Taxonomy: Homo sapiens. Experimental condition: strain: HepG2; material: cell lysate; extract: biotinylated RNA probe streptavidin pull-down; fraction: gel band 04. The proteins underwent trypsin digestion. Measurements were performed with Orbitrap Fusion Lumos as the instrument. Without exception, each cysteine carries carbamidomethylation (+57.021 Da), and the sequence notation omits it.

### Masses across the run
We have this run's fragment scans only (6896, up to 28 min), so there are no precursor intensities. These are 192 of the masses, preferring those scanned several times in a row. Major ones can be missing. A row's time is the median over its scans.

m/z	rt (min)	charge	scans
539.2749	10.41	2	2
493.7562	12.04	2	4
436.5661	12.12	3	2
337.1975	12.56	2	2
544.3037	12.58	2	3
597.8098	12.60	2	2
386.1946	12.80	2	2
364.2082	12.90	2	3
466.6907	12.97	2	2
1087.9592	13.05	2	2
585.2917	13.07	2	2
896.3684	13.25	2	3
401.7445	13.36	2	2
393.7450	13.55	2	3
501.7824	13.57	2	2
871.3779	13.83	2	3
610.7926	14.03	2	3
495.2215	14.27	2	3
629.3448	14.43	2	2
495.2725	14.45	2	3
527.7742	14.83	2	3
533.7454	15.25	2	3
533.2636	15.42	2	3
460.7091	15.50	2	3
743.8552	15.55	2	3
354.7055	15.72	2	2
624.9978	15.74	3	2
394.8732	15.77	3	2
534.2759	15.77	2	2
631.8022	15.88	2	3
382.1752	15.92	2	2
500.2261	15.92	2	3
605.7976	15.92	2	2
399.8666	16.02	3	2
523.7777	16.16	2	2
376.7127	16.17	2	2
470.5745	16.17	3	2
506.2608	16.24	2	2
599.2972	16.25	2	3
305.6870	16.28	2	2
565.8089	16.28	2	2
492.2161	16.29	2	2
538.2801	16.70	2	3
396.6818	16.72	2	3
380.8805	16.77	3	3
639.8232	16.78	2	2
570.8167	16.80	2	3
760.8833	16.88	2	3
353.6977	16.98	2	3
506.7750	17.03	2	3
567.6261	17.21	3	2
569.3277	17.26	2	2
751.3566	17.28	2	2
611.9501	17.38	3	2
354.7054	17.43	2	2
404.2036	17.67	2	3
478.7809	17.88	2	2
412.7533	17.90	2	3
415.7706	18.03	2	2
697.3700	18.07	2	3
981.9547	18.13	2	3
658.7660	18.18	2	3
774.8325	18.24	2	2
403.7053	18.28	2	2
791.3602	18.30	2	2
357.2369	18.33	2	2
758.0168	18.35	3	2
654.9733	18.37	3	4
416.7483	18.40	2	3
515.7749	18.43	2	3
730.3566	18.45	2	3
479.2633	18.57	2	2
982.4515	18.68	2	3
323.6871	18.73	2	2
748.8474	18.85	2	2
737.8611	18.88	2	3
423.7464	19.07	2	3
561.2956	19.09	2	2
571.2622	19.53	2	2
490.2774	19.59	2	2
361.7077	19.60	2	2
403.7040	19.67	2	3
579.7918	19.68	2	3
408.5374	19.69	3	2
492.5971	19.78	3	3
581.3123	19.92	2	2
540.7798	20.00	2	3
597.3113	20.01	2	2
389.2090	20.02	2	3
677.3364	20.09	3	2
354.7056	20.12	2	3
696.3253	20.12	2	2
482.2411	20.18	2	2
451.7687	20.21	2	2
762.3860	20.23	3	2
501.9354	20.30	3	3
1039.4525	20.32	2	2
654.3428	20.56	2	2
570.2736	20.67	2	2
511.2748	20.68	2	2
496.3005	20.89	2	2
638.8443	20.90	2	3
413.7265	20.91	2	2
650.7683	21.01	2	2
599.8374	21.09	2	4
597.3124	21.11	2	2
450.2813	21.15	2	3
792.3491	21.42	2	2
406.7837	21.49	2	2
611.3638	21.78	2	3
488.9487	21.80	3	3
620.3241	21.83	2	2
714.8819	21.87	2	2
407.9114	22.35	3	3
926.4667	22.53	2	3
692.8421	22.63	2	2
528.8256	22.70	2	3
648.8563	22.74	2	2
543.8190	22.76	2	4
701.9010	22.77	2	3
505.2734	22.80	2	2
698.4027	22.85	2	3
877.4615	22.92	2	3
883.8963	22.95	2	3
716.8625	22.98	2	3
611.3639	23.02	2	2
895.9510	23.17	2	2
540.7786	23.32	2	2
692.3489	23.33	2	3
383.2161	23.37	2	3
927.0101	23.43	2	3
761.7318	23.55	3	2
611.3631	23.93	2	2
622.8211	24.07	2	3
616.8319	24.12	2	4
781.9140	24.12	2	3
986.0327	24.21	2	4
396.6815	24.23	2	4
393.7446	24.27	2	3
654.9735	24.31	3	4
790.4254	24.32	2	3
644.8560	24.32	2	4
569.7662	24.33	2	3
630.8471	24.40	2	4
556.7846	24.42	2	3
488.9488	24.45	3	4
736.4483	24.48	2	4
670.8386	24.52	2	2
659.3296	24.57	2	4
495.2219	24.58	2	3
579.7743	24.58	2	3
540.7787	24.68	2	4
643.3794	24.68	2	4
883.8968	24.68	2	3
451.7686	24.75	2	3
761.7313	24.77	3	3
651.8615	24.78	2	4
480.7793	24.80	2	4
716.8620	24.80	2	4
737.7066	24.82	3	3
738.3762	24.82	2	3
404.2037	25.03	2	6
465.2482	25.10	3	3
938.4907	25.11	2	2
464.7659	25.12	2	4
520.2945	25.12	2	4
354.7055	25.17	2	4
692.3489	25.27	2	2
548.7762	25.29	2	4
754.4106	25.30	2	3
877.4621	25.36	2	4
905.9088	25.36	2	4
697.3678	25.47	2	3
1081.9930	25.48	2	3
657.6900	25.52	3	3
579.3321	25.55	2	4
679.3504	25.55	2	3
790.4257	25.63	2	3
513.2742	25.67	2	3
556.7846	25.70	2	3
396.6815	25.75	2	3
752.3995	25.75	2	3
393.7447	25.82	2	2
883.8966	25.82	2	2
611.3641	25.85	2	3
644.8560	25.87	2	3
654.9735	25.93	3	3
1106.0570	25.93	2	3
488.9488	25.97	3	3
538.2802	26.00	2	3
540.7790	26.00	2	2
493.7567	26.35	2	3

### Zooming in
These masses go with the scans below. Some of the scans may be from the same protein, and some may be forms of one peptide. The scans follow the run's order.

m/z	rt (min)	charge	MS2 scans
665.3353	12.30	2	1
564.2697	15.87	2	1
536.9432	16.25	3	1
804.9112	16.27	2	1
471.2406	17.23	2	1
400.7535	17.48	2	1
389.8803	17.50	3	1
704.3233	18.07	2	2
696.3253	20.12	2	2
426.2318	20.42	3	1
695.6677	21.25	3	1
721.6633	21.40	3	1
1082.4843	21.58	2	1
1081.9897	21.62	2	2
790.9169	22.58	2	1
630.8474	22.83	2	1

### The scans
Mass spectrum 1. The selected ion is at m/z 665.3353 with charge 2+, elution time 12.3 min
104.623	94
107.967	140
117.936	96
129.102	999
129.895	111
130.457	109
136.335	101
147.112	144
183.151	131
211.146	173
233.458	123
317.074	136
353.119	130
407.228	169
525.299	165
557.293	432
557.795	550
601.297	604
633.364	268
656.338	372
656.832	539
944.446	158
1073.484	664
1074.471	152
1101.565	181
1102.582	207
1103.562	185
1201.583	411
First choice: KKEGETVEPYK with a sodium ion in place of a proton (+21.982 Da); the site is not settled
Confidence: 0.90
Fragment matches: y1-H2O at 129.102, y1 at 147.112, y3 at 407.228, y10^2 at 601.297, parent-H2O^2 at 656.338, parent-NH3^2 at 656.832, y8 at 944.446, y9 at 1073.484, y10 at 1201.583

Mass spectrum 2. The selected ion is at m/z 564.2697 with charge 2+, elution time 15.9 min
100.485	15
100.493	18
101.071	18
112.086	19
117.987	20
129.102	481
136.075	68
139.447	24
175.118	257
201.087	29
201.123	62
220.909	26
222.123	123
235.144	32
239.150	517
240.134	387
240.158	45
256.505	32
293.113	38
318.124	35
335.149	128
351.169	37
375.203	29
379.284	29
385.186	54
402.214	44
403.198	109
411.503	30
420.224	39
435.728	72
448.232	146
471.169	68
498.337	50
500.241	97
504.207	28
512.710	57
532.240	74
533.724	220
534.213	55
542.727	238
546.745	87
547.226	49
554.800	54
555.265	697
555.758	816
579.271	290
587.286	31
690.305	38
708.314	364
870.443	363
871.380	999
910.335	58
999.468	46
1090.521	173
First choice: QKYEMLCR
Confidence: 0.99
Fragment matches: a1 at 101.071, imm(R-NH3) at 112.086, imm(Y) at 136.075, y1 at 175.118, b2-H2O at 239.150, b2-NH3 at 240.134, internal YE at 293.113, y2-NH3 at 318.124, y2 at 335.149, b3-H2O at 402.214, b3-NH3 at 403.198, b3 at 420.224, y3 at 448.232, y7^2 at 500.241, b4-NH3 at 532.240, parent-H2O^2 at 555.265, parent-NH3^2 at 555.758, y4 at 579.271, y5-H2O at 690.305, y5 at 708.314, y6 at 871.380, y7 at 999.468

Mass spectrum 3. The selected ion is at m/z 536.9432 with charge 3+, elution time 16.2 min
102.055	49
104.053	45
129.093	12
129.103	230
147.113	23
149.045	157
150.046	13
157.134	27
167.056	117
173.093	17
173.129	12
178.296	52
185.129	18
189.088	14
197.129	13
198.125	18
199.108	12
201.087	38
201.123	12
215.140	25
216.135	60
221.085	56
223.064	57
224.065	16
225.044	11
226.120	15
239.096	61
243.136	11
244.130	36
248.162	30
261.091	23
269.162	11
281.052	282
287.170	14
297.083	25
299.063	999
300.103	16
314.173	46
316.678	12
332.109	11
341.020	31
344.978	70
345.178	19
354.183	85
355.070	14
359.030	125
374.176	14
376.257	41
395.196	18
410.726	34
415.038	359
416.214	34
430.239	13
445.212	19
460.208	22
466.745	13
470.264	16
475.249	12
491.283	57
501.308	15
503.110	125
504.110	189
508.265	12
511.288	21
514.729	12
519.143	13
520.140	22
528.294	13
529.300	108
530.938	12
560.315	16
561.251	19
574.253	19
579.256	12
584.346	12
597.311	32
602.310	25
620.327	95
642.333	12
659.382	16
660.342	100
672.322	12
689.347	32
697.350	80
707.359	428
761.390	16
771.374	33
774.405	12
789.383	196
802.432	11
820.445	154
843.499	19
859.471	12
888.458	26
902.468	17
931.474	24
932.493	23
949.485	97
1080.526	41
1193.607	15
First choice: SKAELMEISEDKTK
Confidence: 0.99
Fragment matches: imm(E) at 102.055, imm(M) at 104.053, y1-H2O at 129.103, y1 at 147.113, b2-H2O at 198.125, b2-NH3 at 199.108, b2 at 216.135, y2 at 248.162, b3-H2O at 269.162, b3 at 287.170, internal AEL at 314.173, internal SED at 332.109, y6-H2O^2 at 345.178, y6^2 at 354.183, internal ELM at 374.176, y3 at 376.257, b7^2 at 395.196, y7^2 at 410.726, b4 at 416.214, internal AELM at 445.212, internal SEDK at 460.208, y8^2 at 475.249, y4 at 491.283, a5 at 501.308, b5-H2O at 511.288, b5 at 529.300, parent-H2O^3 at 530.938, y10^2 at 597.311, y5-H2O at 602.310, y5 at 620.327, b6-H2O at 642.333, b6 at 660.342, y6-H2O at 689.347, y12^2 at 697.350, y6 at 707.359, y13^2 at 761.390, b7-H2O at 771.374, b7 at 789.383, y7-H2O at 802.432, y7 at 820.445, b8 at 902.468, y8-H2O at 931.474, y8 at 949.485, y9 at 1080.526, y10 at 1193.607

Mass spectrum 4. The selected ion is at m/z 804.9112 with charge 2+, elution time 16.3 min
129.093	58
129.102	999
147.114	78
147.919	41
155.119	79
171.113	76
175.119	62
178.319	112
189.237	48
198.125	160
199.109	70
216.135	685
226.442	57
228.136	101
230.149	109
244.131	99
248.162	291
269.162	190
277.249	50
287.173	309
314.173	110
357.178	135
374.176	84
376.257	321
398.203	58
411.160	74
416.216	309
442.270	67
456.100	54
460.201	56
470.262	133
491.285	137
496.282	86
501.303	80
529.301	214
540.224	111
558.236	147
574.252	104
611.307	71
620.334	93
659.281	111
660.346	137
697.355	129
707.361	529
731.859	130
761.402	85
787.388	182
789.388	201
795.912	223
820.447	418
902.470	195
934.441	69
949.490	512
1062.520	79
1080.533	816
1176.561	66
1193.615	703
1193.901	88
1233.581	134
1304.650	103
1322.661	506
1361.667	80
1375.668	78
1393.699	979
The same neutral mass as scan 3, in a different charge state and at about the same time. The peaks in common include that scan's y5, y6, y7, y8, y9, y10, y12^2 and y13^2.
First choice: SKAELMEISEDKTK
Confidence: 0.99
Fragment matches: y1-H2O at 129.102, y1 at 147.114, b2-H2O at 198.125, b2-NH3 at 199.109, b2 at 216.135, y2-H2O at 230.149, internal DK at 244.131, y2 at 248.162, b3-H2O at 269.162, b3 at 287.173, internal AEL at 314.173, internal ELM at 374.176, y3 at 376.257, b4-H2O at 398.203, b4 at 416.216, internal KAEL at 442.270, y4 at 491.285, a5 at 501.303, b5 at 529.301, y5 at 620.334, b6 at 660.346, y12^2 at 697.355, y6 at 707.361, b13^2 at 731.859, y13^2 at 761.402, b7 at 789.388, parent-H2O^2 at 795.912, y7 at 820.447, b8 at 902.470, y8 at 949.490, y9-H2O at 1062.520, y9 at 1080.533, y10 at 1193.615, b11 at 1233.581, y11-H2O at 1304.650, y11 at 1322.661, b12 at 1361.667, y12 at 1393.699

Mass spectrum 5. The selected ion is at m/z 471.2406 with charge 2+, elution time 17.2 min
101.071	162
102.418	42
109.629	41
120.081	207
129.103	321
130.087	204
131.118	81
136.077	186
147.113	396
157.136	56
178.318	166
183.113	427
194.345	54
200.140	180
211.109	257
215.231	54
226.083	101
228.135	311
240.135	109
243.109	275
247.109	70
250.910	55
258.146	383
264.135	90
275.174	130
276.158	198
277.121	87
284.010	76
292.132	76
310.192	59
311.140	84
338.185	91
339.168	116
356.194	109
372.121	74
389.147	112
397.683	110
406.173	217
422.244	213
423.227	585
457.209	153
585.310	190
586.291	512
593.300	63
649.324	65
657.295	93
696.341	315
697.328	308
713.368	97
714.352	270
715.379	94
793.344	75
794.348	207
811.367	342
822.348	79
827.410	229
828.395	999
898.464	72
First choice: LNQYFQ(+0.98)K
Confidence: 0.95
Fragment matches: imm(Q) at 101.071, imm(F) at 120.081, y1-H2O at 129.103, y1-NH3 at 130.087, imm(Y) at 136.077, y1 at 147.113, a2 at 200.140, b2-NH3 at 211.109, b2 at 228.135, internal NQ at 243.109, y2-H2O at 258.146, internal QY-CO at 264.135, y2 at 276.158, internal FQ(+0.98) at 277.121, internal QY at 292.132, internal YF at 311.140, b3-H2O at 338.185, b3-NH3 at 339.168, b3 at 356.194, internal NQY at 406.173, y3 at 423.227, y4 at 586.291, y5-NH3 at 697.328, y5 at 714.352, y6-NH3 at 811.367, y6 at 828.395

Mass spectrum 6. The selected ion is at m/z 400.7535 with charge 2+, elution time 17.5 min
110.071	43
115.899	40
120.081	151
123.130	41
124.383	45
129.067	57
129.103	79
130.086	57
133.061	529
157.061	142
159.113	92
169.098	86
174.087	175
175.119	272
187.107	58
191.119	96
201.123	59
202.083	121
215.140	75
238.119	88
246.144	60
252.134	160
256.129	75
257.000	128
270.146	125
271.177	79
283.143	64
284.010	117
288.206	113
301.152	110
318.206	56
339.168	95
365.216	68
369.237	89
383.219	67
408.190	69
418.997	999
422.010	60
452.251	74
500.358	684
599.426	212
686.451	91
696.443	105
First choice: NSVVIIR
Confidence: 0.98
Fragment matches: a2 at 174.087, y1 at 175.119, b2 at 202.083, y2-NH3 at 271.177, b3-H2O at 283.143, y2 at 288.206, b3 at 301.152, y4 at 500.358, y5 at 599.426

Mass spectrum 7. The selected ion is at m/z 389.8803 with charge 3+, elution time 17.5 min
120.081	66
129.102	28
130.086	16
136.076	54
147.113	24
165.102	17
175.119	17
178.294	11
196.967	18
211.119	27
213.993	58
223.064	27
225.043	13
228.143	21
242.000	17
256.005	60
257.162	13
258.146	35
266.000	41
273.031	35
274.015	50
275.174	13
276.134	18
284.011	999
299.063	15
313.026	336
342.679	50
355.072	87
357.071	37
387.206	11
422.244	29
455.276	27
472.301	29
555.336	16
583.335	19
First choice: ARLNQYFQK
Confidence: 0.90
Fragment matches: imm(F) at 120.081, y1-H2O at 129.102, y1-NH3 at 130.086, imm(Y) at 136.076, y1 at 147.113, b2-NH3 at 211.119, y2-H2O at 257.162, y2-NH3 at 258.146, y2 at 275.174, y3 at 422.244, b4 at 455.276, a5 at 555.336, b5 at 583.335

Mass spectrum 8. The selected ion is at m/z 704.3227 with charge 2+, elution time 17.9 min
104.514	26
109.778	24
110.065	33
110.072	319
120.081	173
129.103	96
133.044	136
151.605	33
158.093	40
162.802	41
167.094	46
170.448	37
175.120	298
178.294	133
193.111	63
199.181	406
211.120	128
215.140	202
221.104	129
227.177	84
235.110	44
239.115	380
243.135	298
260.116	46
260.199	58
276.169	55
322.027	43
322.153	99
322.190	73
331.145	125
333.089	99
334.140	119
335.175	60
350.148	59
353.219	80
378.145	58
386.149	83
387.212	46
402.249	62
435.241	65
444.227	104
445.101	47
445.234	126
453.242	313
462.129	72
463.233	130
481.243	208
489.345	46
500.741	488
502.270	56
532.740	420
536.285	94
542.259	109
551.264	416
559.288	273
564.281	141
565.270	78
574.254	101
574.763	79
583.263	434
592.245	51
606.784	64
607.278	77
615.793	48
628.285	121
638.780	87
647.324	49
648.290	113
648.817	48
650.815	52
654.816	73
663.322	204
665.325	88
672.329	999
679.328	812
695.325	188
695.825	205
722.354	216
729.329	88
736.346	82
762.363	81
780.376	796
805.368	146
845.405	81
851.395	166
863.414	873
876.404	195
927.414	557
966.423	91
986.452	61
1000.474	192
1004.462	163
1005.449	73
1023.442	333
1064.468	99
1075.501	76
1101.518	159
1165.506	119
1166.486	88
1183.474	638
First choice: LETHM(+15.99)TPEMFR
Confidence: 0.99
Fragment matches: imm(H) at 110.072, imm(F) at 120.081, y1-NH3 at 158.093, y1 at 175.120, a2 at 215.140, b2 at 243.135, y2 at 322.190, internal THM(+15.99) at 386.149, b4-H2O at 463.233, b4 at 481.243, y8-CH4SO^2 at 500.741, y8^2 at 532.740, y9-CH4SO^2 at 551.264, b5-CH4SO at 564.281, y9-H2O^2 at 574.254, y9^2 at 583.263, b5 at 628.285, y10-H2O^2 at 638.780, b6-CH4SO at 665.325, parent-CH4SO^2 at 672.329, y5 at 679.328, parent-H2O^2 at 695.325, parent-H2O^2 iso1 at 695.825, b6 at 729.329, y6-H2O at 762.363, y6 at 780.376, y7-CH4SO at 863.414, y7 at 927.414, y8-CH4SO at 1000.474, y8 at 1064.468, y9-CH4SO at 1101.518

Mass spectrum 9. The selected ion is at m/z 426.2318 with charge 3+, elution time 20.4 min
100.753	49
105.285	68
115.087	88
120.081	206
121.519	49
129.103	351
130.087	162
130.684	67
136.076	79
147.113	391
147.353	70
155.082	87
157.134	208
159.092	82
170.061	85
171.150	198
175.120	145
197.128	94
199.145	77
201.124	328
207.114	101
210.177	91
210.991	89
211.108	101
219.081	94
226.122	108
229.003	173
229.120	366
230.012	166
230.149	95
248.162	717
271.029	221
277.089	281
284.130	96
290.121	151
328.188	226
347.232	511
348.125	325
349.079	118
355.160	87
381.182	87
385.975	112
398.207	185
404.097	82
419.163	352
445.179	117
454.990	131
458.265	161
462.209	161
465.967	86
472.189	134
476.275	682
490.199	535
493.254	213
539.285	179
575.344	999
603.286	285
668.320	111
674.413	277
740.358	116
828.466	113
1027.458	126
First choice: AAM(+15.99)EALVVEVTK
Confidence: 0.99
Fragment matches: a2 at 115.087, y1-H2O at 129.103, y1-NH3 at 130.087, y1 at 147.113, internal VV-CO at 171.150, internal VV at 199.145, internal VT at 201.124, internal VE-H2O at 211.108, internal AM(+15.99) at 219.081, b3-CH4SO at 226.122, internal VE at 229.120, y2-H2O at 230.149, y2 at 248.162, internal M(+15.99)E at 277.089, b3 at 290.121, internal VVE at 328.188, y3 at 347.232, internal AM(+15.99)E at 348.125, b4 at 419.163, y4-H2O at 458.265, b5-H2O at 472.189, y4 at 476.275, b5 at 490.199, b6-CH4SO at 539.285, y5 at 575.344, b6 at 603.286, y6 at 674.413

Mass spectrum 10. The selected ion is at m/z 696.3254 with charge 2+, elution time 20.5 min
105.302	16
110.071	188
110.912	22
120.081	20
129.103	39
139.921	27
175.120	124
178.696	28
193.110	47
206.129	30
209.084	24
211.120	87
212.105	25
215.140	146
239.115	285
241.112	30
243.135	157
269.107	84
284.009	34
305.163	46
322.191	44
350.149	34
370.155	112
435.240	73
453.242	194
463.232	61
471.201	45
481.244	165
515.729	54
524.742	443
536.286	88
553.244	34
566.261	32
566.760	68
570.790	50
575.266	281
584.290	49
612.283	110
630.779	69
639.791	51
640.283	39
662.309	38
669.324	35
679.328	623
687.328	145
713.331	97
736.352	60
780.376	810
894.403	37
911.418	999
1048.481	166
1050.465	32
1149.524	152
Compared with scan 8, the neutral mass is about 15.99 Da lighter. Recurring here: scan 8's b2, b4, y1, y2, y5 and y6. Shifted by that mass, divided by the ion's charge: scan 8's b5 to 612.283, b6 to 713.331, y7 to 911.418, y8 to 1048.481, y8^2 to 524.742.
First choice: LETHMTPEMFR
Confidence: 0.99
Fragment matches: imm(H) at 110.071, imm(F) at 120.081, y1 at 175.120, internal TH-CO at 211.120, a2 at 215.140, internal TH at 239.115, internal HM-CO at 241.112, b2 at 243.135, internal HM at 269.107, y2-NH3 at 305.163, y2 at 322.191, internal THM at 370.155, b4-H2O at 463.232, b4 at 481.244, y8^2 at 524.742, y9-H2O^2 at 566.261, y9^2 at 575.266, a5 at 584.290, b5 at 612.283, y10-H2O^2 at 630.779, y10^2 at 639.791, y5 at 679.328, parent-H2O^2 at 687.328, b6 at 713.331, y6 at 780.376, y7 at 911.418, y8 at 1048.481, y9 at 1149.524

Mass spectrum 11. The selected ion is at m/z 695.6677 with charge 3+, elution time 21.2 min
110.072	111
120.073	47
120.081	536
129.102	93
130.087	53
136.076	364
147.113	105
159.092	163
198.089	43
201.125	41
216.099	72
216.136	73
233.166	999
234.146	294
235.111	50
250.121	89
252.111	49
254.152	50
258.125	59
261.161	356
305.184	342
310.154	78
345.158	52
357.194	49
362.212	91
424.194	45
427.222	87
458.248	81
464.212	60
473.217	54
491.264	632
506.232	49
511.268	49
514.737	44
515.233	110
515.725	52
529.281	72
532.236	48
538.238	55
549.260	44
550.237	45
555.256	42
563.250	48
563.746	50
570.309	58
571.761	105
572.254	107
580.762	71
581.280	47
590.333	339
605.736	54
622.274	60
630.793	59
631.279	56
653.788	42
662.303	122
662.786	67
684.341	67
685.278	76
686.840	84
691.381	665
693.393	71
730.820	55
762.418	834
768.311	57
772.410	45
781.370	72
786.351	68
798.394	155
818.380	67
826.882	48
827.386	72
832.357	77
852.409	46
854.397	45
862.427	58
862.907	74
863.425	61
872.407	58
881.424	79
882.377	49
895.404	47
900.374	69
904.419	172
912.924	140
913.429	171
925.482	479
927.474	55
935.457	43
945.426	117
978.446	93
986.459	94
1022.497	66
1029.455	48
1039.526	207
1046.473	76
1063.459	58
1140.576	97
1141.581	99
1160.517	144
First choice: LFTAHNNM(+15.99)TNYATVWASK
Confidence: 0.99
Fragment matches: imm(H) at 110.072, imm(F) at 120.081, y1-H2O at 129.102, y1-NH3 at 130.087, imm(Y) at 136.076, y1 at 147.113, imm(W) at 159.092, internal TN-H2O at 198.089, internal TV at 201.125, internal TN at 216.099, y2-H2O at 216.136, a2 at 233.166, y2 at 234.146, internal YA at 235.111, internal HN at 252.111, internal WA at 258.125, b2 at 261.161, y3 at 305.184, internal TAH at 310.154, internal WAS at 345.158, internal VWA at 357.194, b3 at 362.212, internal TAHN at 424.194, b8-H2O^2 at 464.212, b8^2 at 473.217, y4 at 491.264, b9-H2O^2 at 514.737, b9-NH3^2 at 515.233, b5 at 570.309, b10-H2O^2 at 571.761, b10-NH3^2 at 572.254, b10^2 at 580.762, y5 at 590.333, b11-NH3^2 at 653.788, y6 at 691.381, y7 at 762.418, b7-NH3 at 781.370, b7 at 798.394, y14^2 at 826.882, y14^2 iso1 at 827.386, y16-NH3^2 at 904.419, y16^2 at 912.924, y16^2 iso1 at 913.429, y8 at 925.482, b8 at 945.426, y17^2 at 986.459, y9-NH3 at 1022.497, b9-NH3 at 1029.455, y9 at 1039.526, b9 at 1046.473, y10 at 1140.576, y10 iso1 at 1141.581, b10 at 1160.517

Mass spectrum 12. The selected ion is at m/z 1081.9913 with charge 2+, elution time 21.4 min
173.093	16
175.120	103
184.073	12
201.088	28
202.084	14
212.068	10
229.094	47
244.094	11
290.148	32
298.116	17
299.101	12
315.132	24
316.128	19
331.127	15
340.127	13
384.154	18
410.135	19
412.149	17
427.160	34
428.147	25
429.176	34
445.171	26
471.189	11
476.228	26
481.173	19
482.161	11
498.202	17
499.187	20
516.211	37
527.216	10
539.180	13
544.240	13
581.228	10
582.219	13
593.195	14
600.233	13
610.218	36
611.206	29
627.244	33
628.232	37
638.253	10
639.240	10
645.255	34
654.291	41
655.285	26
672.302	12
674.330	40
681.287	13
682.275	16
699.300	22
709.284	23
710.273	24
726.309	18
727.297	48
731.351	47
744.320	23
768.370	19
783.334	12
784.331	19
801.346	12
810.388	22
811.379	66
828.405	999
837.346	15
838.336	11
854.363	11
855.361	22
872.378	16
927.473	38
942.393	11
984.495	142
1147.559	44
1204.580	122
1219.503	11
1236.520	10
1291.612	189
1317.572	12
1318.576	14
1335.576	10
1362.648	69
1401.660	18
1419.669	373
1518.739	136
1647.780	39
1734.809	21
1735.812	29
First choice: AENNSEVGASGYGVPGPTWDR
Confidence: 0.99
Fragment matches: a2 at 173.093, y1 at 175.120, internal NS-H2O at 184.073, b2 at 201.088, internal NS at 202.084, internal NN at 229.094, internal EN at 244.094, y2 at 290.148, internal NNS-H2O at 298.116, b3 at 315.132, internal NNS at 316.128, internal NSE at 331.127, b4-NH3 at 412.149, b4 at 429.176, internal ENNS at 445.171, y3 at 476.228, b5-H2O at 498.202, b5 at 516.211, b6-H2O at 627.244, b6 at 645.255, internal PGPTWD at 654.291, y5 at 674.330, b7-H2O at 726.309, b7-NH3 at 727.297, y6 at 731.351, b7 at 744.320, b8-H2O at 783.334, b8 at 801.346, y7-H2O at 810.388, y7-NH3 at 811.379, y7 at 828.405, b9-H2O at 854.363, b9 at 872.378, y8 at 927.473, b10-NH3 at 942.393, y9 at 984.495, y10 at 1147.559, y11 at 1204.580, b13-NH3 at 1219.503, b13 at 1236.520, y12 at 1291.612, b14-H2O at 1317.572, b14-H2O iso1 at 1318.576, y13 at 1362.648, y14-H2O at 1401.660, y14 at 1419.669, y15 at 1518.739, y16 at 1647.780, y17 at 1734.809, y17 iso1 at 1735.812

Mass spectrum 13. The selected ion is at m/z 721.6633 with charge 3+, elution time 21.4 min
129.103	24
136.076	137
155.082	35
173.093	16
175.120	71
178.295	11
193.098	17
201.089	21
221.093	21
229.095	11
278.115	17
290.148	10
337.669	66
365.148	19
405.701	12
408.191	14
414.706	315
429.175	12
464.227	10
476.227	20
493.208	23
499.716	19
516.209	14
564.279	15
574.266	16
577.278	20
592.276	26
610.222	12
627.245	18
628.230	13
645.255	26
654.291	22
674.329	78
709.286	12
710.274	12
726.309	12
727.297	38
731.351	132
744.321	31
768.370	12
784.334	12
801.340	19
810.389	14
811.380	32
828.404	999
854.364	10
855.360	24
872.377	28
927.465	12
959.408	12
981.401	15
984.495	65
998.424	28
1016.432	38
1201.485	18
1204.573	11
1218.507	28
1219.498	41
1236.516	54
Same neutral mass as scan 12, at another charge and at about the same time. Shared peaks include scan 12's y2, y3, y5, y6, y7, y8, y9 and y11.
First choice: AENNSEVGASGYGVPGPTWDR
Confidence: 0.99
Fragment matches: imm(Y) at 136.076, internal PG at 155.082, a2 at 173.093, y1 at 175.120, internal GY-CO at 193.098, b2 at 201.089, internal GY at 221.093, internal NN at 229.095, internal GYG at 278.115, y2 at 290.148, y5^2 at 337.669, internal SGYG at 365.148, y7-H2O^2 at 405.701, y7^2 at 414.706, b4 at 429.175, y3 at 476.227, b5 at 516.209, y4 at 577.278, b6-H2O at 627.245, b6-NH3 at 628.230, b6 at 645.255, internal PGPTWD at 654.291, y5 at 674.329, b7-H2O at 726.309, b7-NH3 at 727.297, y6 at 731.351, b7 at 744.321, b8 at 801.340, y7-H2O at 810.389, y7-NH3 at 811.380, y7 at 828.404, b9-H2O at 854.364, b9-NH3 at 855.360, b9 at 872.377, y8 at 927.465, b10 at 959.408, y9 at 984.495, b11-H2O at 998.424, b11 at 1016.432, y11 at 1204.573, b13-H2O at 1218.507, b13-NH3 at 1219.498, b13 at 1236.516

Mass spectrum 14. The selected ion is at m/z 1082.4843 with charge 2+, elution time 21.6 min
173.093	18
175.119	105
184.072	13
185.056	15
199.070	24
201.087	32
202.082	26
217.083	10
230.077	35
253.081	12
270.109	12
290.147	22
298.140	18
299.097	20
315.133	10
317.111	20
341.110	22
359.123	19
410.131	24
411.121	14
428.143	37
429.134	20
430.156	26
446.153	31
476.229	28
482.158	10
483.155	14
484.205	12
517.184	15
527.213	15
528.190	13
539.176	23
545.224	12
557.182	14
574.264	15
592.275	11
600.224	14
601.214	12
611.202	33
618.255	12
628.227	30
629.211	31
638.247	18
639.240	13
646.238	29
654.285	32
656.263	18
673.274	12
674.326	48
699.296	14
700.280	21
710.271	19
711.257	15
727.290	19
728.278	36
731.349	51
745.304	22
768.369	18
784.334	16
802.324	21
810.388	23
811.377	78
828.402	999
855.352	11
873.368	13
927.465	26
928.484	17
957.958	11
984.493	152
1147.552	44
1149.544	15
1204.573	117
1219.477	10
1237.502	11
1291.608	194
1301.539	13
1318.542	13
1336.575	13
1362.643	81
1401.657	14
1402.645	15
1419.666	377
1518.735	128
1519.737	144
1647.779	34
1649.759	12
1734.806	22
Compared with scan 13, this peptide measures about 0.99 Da heavier. Shared peaks include that scan's y2, y3, y5, y6, y7, y8, y9 and y11. Shifted by that mass: that scan's b4 to 430.156, b5 to 517.184, b6 to 646.238, b7 to 745.304, b8 to 802.324.
First choice: AENN(+0.98)SEVGASGYGVPGPTWDR
Confidence: 0.90
Alternatives: AEN(+0.98)NSEVGASGYGVPGPTWDR [0.10]
Fragment matches, taking the likeliest candidate: a2 at 173.093, y1 at 175.119, internal SE-H2O at 199.070, b2 at 201.087, internal NN(+0.98)-CO at 202.082, internal SE at 217.083, internal NN(+0.98) at 230.077, y2 at 290.147, internal NN(+0.98)S-H2O at 299.097, b3 at 315.133, internal NN(+0.98)S at 317.111, internal ENN(+0.98)-H2O at 341.110, internal ENN(+0.98) at 359.123, b4 at 430.156, internal ENN(+0.98)S at 446.153, y3 at 476.229, b5 at 517.184, b6-H2O at 628.227, b6-NH3 at 629.211, b6 at 646.238, internal PGPTWD at 654.285, y5 at 674.326, b7-H2O at 727.290, b7-NH3 at 728.278, y6 at 731.349, b7 at 745.304, b8 at 802.324, y7-H2O at 810.388, y7-NH3 at 811.377, y7 at 828.402, b9-H2O at 855.352, b9 at 873.368, y8 at 927.465, y9 at 984.493, y10 at 1147.552, y11 at 1204.573, b13-H2O at 1219.477, b13 at 1237.502, y12 at 1291.608, b14-H2O at 1318.542, b14 at 1336.575, y13 at 1362.643, y14-H2O at 1401.657, y14-NH3 at 1402.645, y14 at 1419.666, y15 at 1518.735, y15 iso1 at 1519.737, y16 at 1647.779, y17 at 1734.806

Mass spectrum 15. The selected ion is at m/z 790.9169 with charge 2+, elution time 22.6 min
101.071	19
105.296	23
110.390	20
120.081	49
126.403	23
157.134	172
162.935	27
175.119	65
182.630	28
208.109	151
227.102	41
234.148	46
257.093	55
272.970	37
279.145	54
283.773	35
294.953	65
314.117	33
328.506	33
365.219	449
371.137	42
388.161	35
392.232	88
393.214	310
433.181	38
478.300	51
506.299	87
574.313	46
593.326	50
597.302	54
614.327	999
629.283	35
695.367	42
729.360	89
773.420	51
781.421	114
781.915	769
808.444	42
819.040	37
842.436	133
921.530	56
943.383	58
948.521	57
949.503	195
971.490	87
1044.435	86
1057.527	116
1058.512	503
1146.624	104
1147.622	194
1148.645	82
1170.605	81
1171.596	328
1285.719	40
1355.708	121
First choice: QPAIISQ(+0.98)LDPVNER
Confidence: 0.99
Fragment matches: a1 at 101.071, y1 at 175.119, b2-H2O at 208.109, b3-H2O at 279.145, b4-H2O at 392.232, b4-NH3 at 393.214, b5-NH3 at 506.299, b6-NH3 at 593.326, y5-NH3 at 597.302, y5 at 614.327, y6 at 729.360, parent-H2O^2 at 781.915, y7 at 842.436, b9-H2O at 949.503, y8 at 971.490, y9 at 1058.512, y10 at 1171.596, y12 at 1355.708

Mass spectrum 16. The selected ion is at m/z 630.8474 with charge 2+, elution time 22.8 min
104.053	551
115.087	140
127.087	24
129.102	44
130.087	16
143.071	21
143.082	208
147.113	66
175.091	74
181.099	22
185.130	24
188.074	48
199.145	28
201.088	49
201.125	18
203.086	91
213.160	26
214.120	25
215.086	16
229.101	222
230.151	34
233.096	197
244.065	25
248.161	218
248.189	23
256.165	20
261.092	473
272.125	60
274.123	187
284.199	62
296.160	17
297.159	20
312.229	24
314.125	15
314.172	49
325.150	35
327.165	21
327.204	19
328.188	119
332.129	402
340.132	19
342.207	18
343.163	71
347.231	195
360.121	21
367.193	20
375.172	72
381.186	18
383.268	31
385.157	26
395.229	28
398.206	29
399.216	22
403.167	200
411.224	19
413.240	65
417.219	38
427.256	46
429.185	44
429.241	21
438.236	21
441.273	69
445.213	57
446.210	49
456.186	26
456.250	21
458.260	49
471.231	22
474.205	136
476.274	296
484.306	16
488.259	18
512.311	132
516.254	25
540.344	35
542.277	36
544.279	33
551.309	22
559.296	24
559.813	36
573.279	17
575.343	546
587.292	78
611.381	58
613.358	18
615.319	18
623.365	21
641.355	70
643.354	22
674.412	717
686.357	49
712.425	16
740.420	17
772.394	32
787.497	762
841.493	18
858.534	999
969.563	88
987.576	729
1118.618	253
Relative to scan 9, this peptide measures about 15.99 Da lighter. Shared peaks include that scan's y1, y2, y3, y4, y5 and y6. Moved by the same mass: that scan's b3 to 274.123, b4 to 403.167, b5 to 474.205, b6 to 587.292.
First choice: AAMEALVVEVTK
Confidence: 0.99
Fragment matches: imm(M) at 104.053, a2 at 115.087, y1-H2O at 129.102, y1-NH3 at 130.087, b2 at 143.082, y1 at 147.113, internal AM-CO at 175.091, internal AL at 185.130, internal VV at 199.145, internal EA at 201.088, internal VT at 201.125, internal AM at 203.086, internal LV at 213.160, y2-H2O at 230.151, internal ME-CO at 233.096, y2 at 248.161, internal ME at 261.092, b3 at 274.123, internal ALV at 284.199, internal EAL-H2O at 296.160, internal LVV at 312.229, internal EAL at 314.172, internal VVE at 328.188, internal AME at 332.129, y3 at 347.231, a4 at 375.172, internal ALVV at 383.268, b4-H2O at 385.157, b4 at 403.167, internal EALV at 413.240, internal VVEV at 427.256, internal LVVE at 441.273, internal MEAL at 445.213, a5 at 446.210, y4-H2O at 458.260, b5 at 474.205, y4 at 476.274, a6 at 559.296, y10^2 at 559.813, y5 at 575.343, b6 at 587.292, y6 at 674.412, b7 at 686.357, y7 at 787.497, y8 at 858.534, y9-H2O at 969.563, y9 at 987.576, y10 at 1118.618

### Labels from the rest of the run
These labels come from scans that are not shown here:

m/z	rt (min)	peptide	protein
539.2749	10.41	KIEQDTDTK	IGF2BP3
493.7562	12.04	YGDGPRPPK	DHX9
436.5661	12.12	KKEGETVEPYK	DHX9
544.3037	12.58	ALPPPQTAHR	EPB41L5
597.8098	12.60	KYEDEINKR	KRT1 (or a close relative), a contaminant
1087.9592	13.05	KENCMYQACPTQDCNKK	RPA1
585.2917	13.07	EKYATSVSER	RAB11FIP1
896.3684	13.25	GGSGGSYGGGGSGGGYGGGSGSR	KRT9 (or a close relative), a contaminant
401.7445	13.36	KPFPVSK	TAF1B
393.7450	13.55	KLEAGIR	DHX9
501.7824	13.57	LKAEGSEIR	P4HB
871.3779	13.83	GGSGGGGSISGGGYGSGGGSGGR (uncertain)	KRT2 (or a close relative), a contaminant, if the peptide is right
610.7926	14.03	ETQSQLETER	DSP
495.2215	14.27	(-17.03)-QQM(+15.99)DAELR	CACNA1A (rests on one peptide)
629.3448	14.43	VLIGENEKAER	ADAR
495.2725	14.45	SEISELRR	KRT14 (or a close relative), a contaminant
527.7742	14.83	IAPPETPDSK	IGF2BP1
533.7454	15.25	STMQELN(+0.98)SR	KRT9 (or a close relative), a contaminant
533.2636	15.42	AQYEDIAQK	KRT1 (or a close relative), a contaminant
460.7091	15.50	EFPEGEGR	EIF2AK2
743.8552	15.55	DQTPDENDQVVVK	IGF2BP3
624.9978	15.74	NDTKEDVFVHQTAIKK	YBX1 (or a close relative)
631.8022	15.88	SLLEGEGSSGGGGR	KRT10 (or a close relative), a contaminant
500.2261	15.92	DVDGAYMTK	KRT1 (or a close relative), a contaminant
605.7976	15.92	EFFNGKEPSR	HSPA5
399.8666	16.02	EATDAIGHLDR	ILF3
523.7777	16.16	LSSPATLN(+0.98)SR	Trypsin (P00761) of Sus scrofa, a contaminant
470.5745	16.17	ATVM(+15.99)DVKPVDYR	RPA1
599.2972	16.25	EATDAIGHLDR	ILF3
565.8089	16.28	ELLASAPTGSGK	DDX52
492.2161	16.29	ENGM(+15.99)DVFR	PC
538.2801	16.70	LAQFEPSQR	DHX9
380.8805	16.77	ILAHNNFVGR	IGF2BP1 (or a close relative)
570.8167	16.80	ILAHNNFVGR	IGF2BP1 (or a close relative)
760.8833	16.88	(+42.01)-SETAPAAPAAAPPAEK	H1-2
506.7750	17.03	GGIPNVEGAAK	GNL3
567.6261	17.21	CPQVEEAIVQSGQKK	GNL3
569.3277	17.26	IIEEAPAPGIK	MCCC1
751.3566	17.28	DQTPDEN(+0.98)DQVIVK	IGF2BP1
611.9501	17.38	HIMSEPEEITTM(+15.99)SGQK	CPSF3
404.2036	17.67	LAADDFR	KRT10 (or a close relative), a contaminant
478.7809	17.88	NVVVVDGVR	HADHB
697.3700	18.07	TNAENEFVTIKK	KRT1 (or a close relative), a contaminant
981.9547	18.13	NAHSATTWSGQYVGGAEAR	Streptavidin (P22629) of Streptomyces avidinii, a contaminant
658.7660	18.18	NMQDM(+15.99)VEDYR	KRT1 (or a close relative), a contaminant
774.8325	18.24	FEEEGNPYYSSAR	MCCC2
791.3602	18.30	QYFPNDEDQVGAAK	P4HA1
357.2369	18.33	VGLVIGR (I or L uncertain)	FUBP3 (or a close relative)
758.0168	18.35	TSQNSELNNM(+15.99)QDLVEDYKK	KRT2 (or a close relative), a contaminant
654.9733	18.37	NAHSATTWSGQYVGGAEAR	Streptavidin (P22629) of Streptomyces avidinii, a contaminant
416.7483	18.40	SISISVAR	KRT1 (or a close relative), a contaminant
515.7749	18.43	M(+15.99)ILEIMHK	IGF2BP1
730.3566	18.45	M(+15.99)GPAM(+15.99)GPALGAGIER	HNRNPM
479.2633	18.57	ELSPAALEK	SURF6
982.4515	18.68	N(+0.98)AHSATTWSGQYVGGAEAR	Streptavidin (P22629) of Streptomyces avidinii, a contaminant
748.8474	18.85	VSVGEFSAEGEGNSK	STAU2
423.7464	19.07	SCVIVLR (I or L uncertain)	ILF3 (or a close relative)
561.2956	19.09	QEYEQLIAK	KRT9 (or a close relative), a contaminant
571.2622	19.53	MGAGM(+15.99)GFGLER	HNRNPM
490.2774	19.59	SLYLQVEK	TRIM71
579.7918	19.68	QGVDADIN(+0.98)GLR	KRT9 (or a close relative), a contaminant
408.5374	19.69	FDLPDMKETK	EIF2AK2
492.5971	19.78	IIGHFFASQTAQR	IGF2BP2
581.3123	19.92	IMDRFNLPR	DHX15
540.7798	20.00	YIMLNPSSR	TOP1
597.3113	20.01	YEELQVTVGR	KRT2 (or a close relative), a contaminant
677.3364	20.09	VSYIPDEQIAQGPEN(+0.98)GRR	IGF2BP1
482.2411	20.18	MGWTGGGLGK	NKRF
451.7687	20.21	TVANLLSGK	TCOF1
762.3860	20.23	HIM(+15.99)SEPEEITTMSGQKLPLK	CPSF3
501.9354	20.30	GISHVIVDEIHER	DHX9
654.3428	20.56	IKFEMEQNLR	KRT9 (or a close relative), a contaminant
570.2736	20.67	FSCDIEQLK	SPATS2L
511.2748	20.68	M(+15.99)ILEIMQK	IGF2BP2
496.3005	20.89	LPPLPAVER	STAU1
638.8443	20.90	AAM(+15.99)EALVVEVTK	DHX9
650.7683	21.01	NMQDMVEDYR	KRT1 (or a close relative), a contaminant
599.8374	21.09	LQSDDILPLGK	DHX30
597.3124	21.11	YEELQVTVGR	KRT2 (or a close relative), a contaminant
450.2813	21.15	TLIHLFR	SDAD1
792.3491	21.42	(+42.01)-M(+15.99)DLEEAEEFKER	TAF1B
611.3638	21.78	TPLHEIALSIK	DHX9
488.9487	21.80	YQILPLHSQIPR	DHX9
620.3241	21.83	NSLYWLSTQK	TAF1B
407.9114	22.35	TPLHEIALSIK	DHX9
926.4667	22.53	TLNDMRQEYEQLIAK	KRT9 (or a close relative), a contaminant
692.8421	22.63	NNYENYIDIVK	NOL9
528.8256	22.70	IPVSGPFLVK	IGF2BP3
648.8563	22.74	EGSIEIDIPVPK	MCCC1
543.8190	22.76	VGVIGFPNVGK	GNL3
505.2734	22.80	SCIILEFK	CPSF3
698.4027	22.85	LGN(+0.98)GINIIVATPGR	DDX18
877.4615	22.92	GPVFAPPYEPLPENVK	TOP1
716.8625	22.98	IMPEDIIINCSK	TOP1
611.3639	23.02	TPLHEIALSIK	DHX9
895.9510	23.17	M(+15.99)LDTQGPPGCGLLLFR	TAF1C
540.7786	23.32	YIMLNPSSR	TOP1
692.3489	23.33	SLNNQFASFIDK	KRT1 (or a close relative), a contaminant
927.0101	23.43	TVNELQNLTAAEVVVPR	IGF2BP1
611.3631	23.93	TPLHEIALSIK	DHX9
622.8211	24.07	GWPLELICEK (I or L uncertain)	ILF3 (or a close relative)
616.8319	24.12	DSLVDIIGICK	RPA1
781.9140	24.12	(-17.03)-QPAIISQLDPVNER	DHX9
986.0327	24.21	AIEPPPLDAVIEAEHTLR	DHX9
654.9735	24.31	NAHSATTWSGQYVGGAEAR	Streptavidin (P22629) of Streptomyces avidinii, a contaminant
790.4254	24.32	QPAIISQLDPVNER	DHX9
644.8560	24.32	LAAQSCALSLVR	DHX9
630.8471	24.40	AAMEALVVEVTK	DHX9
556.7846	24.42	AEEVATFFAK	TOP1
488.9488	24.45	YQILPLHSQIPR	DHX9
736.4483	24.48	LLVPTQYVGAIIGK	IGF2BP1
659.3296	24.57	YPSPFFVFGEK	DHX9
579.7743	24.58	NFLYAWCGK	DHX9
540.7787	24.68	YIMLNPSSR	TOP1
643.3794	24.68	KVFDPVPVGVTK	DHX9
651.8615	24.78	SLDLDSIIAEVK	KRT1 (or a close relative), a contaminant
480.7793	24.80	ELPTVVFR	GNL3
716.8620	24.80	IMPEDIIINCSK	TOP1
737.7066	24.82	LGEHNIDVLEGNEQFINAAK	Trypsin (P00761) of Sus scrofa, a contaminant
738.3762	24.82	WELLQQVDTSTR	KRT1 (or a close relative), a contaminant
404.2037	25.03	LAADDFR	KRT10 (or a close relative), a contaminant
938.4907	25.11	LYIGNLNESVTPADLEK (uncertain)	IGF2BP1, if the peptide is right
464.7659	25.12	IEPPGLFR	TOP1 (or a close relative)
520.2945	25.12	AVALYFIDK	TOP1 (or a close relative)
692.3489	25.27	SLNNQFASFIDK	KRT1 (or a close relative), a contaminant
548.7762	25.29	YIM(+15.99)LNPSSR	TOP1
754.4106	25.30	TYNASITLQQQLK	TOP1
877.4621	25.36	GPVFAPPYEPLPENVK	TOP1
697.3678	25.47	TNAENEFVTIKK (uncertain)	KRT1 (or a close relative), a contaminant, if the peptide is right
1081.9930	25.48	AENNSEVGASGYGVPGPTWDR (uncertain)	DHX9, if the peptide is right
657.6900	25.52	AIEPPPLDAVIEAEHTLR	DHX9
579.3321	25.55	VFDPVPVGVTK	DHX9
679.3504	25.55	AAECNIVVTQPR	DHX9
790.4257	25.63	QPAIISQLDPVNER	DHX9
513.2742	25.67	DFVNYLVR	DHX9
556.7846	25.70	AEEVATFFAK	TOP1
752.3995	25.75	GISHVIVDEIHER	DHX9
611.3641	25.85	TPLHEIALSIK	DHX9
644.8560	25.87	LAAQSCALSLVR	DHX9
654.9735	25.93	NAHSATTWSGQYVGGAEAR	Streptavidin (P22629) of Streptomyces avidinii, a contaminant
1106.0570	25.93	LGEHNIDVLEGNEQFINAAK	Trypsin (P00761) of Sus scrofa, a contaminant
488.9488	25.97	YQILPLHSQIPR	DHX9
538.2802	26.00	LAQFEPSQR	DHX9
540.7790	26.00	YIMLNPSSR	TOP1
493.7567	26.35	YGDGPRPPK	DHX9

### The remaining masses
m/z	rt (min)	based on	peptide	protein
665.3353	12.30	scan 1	KKEGETVEPYK with a sodium ion in place of a proton (+21.982 Da) (unlocalised)	DHX9
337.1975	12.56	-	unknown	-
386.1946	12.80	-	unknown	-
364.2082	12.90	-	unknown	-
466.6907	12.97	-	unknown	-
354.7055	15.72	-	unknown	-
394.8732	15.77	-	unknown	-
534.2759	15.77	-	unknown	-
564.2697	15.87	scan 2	QKYEMLCR	P4HA1
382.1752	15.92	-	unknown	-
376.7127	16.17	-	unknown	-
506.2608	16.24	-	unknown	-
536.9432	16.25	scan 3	SKAELMEISEDKTK	SSB
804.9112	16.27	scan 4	SKAELMEISEDKTK	SSB
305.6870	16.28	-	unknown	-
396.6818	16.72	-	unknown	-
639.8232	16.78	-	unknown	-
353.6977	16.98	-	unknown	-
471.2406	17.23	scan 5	LNQYFQ(+0.98)K	DHX9
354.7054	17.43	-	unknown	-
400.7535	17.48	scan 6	NSVVIIR	DHX9
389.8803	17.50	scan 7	ARLNQYFQK	DHX9
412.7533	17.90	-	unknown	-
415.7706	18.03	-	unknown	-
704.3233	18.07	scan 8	LETHM(+15.99)TPEMFR	DHX9
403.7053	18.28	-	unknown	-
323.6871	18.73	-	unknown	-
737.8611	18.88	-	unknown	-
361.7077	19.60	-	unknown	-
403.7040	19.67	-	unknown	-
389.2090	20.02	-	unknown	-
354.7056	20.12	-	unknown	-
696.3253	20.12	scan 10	LETHMTPEMFR	DHX9
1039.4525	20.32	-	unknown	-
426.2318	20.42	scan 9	AAM(+15.99)EALVVEVTK	DHX9
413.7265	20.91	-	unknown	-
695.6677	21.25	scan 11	LFTAHNNM(+15.99)TNYATVWASK	DHX9
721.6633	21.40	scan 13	AENNSEVGASGYGVPGPTWDR	DHX9
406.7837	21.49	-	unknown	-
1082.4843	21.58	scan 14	AENN(+0.98)SEVGASGYGVPGPTWDR (site uncertain)	DHX9
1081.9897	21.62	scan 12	AENNSEVGASGYGVPGPTWDR	DHX9
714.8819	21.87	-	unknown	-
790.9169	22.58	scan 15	QPAIISQ(+0.98)LDPVNER	DHX9
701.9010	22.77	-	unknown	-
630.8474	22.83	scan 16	AAMEALVVEVTK	DHX9
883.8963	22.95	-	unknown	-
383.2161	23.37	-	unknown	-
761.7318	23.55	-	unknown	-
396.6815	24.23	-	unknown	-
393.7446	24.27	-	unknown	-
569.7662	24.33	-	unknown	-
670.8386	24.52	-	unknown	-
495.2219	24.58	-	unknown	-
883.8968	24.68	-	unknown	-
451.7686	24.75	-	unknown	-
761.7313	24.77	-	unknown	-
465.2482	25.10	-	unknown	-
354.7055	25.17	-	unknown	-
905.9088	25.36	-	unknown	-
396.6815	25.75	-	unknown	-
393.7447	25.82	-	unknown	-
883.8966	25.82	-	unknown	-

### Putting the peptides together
- Scans 1, 5, 6, 7, 8, 9, 10, 11, 12, 13, 14, 15 and 16: 9 peptides of ATP-dependent RNA helicase A (DHX9, Q08211). These scans cover residues 121-141, 183-191, 265-275, 404-410, 738-755, 785-795 and 1105-1130 of its 1270 residues.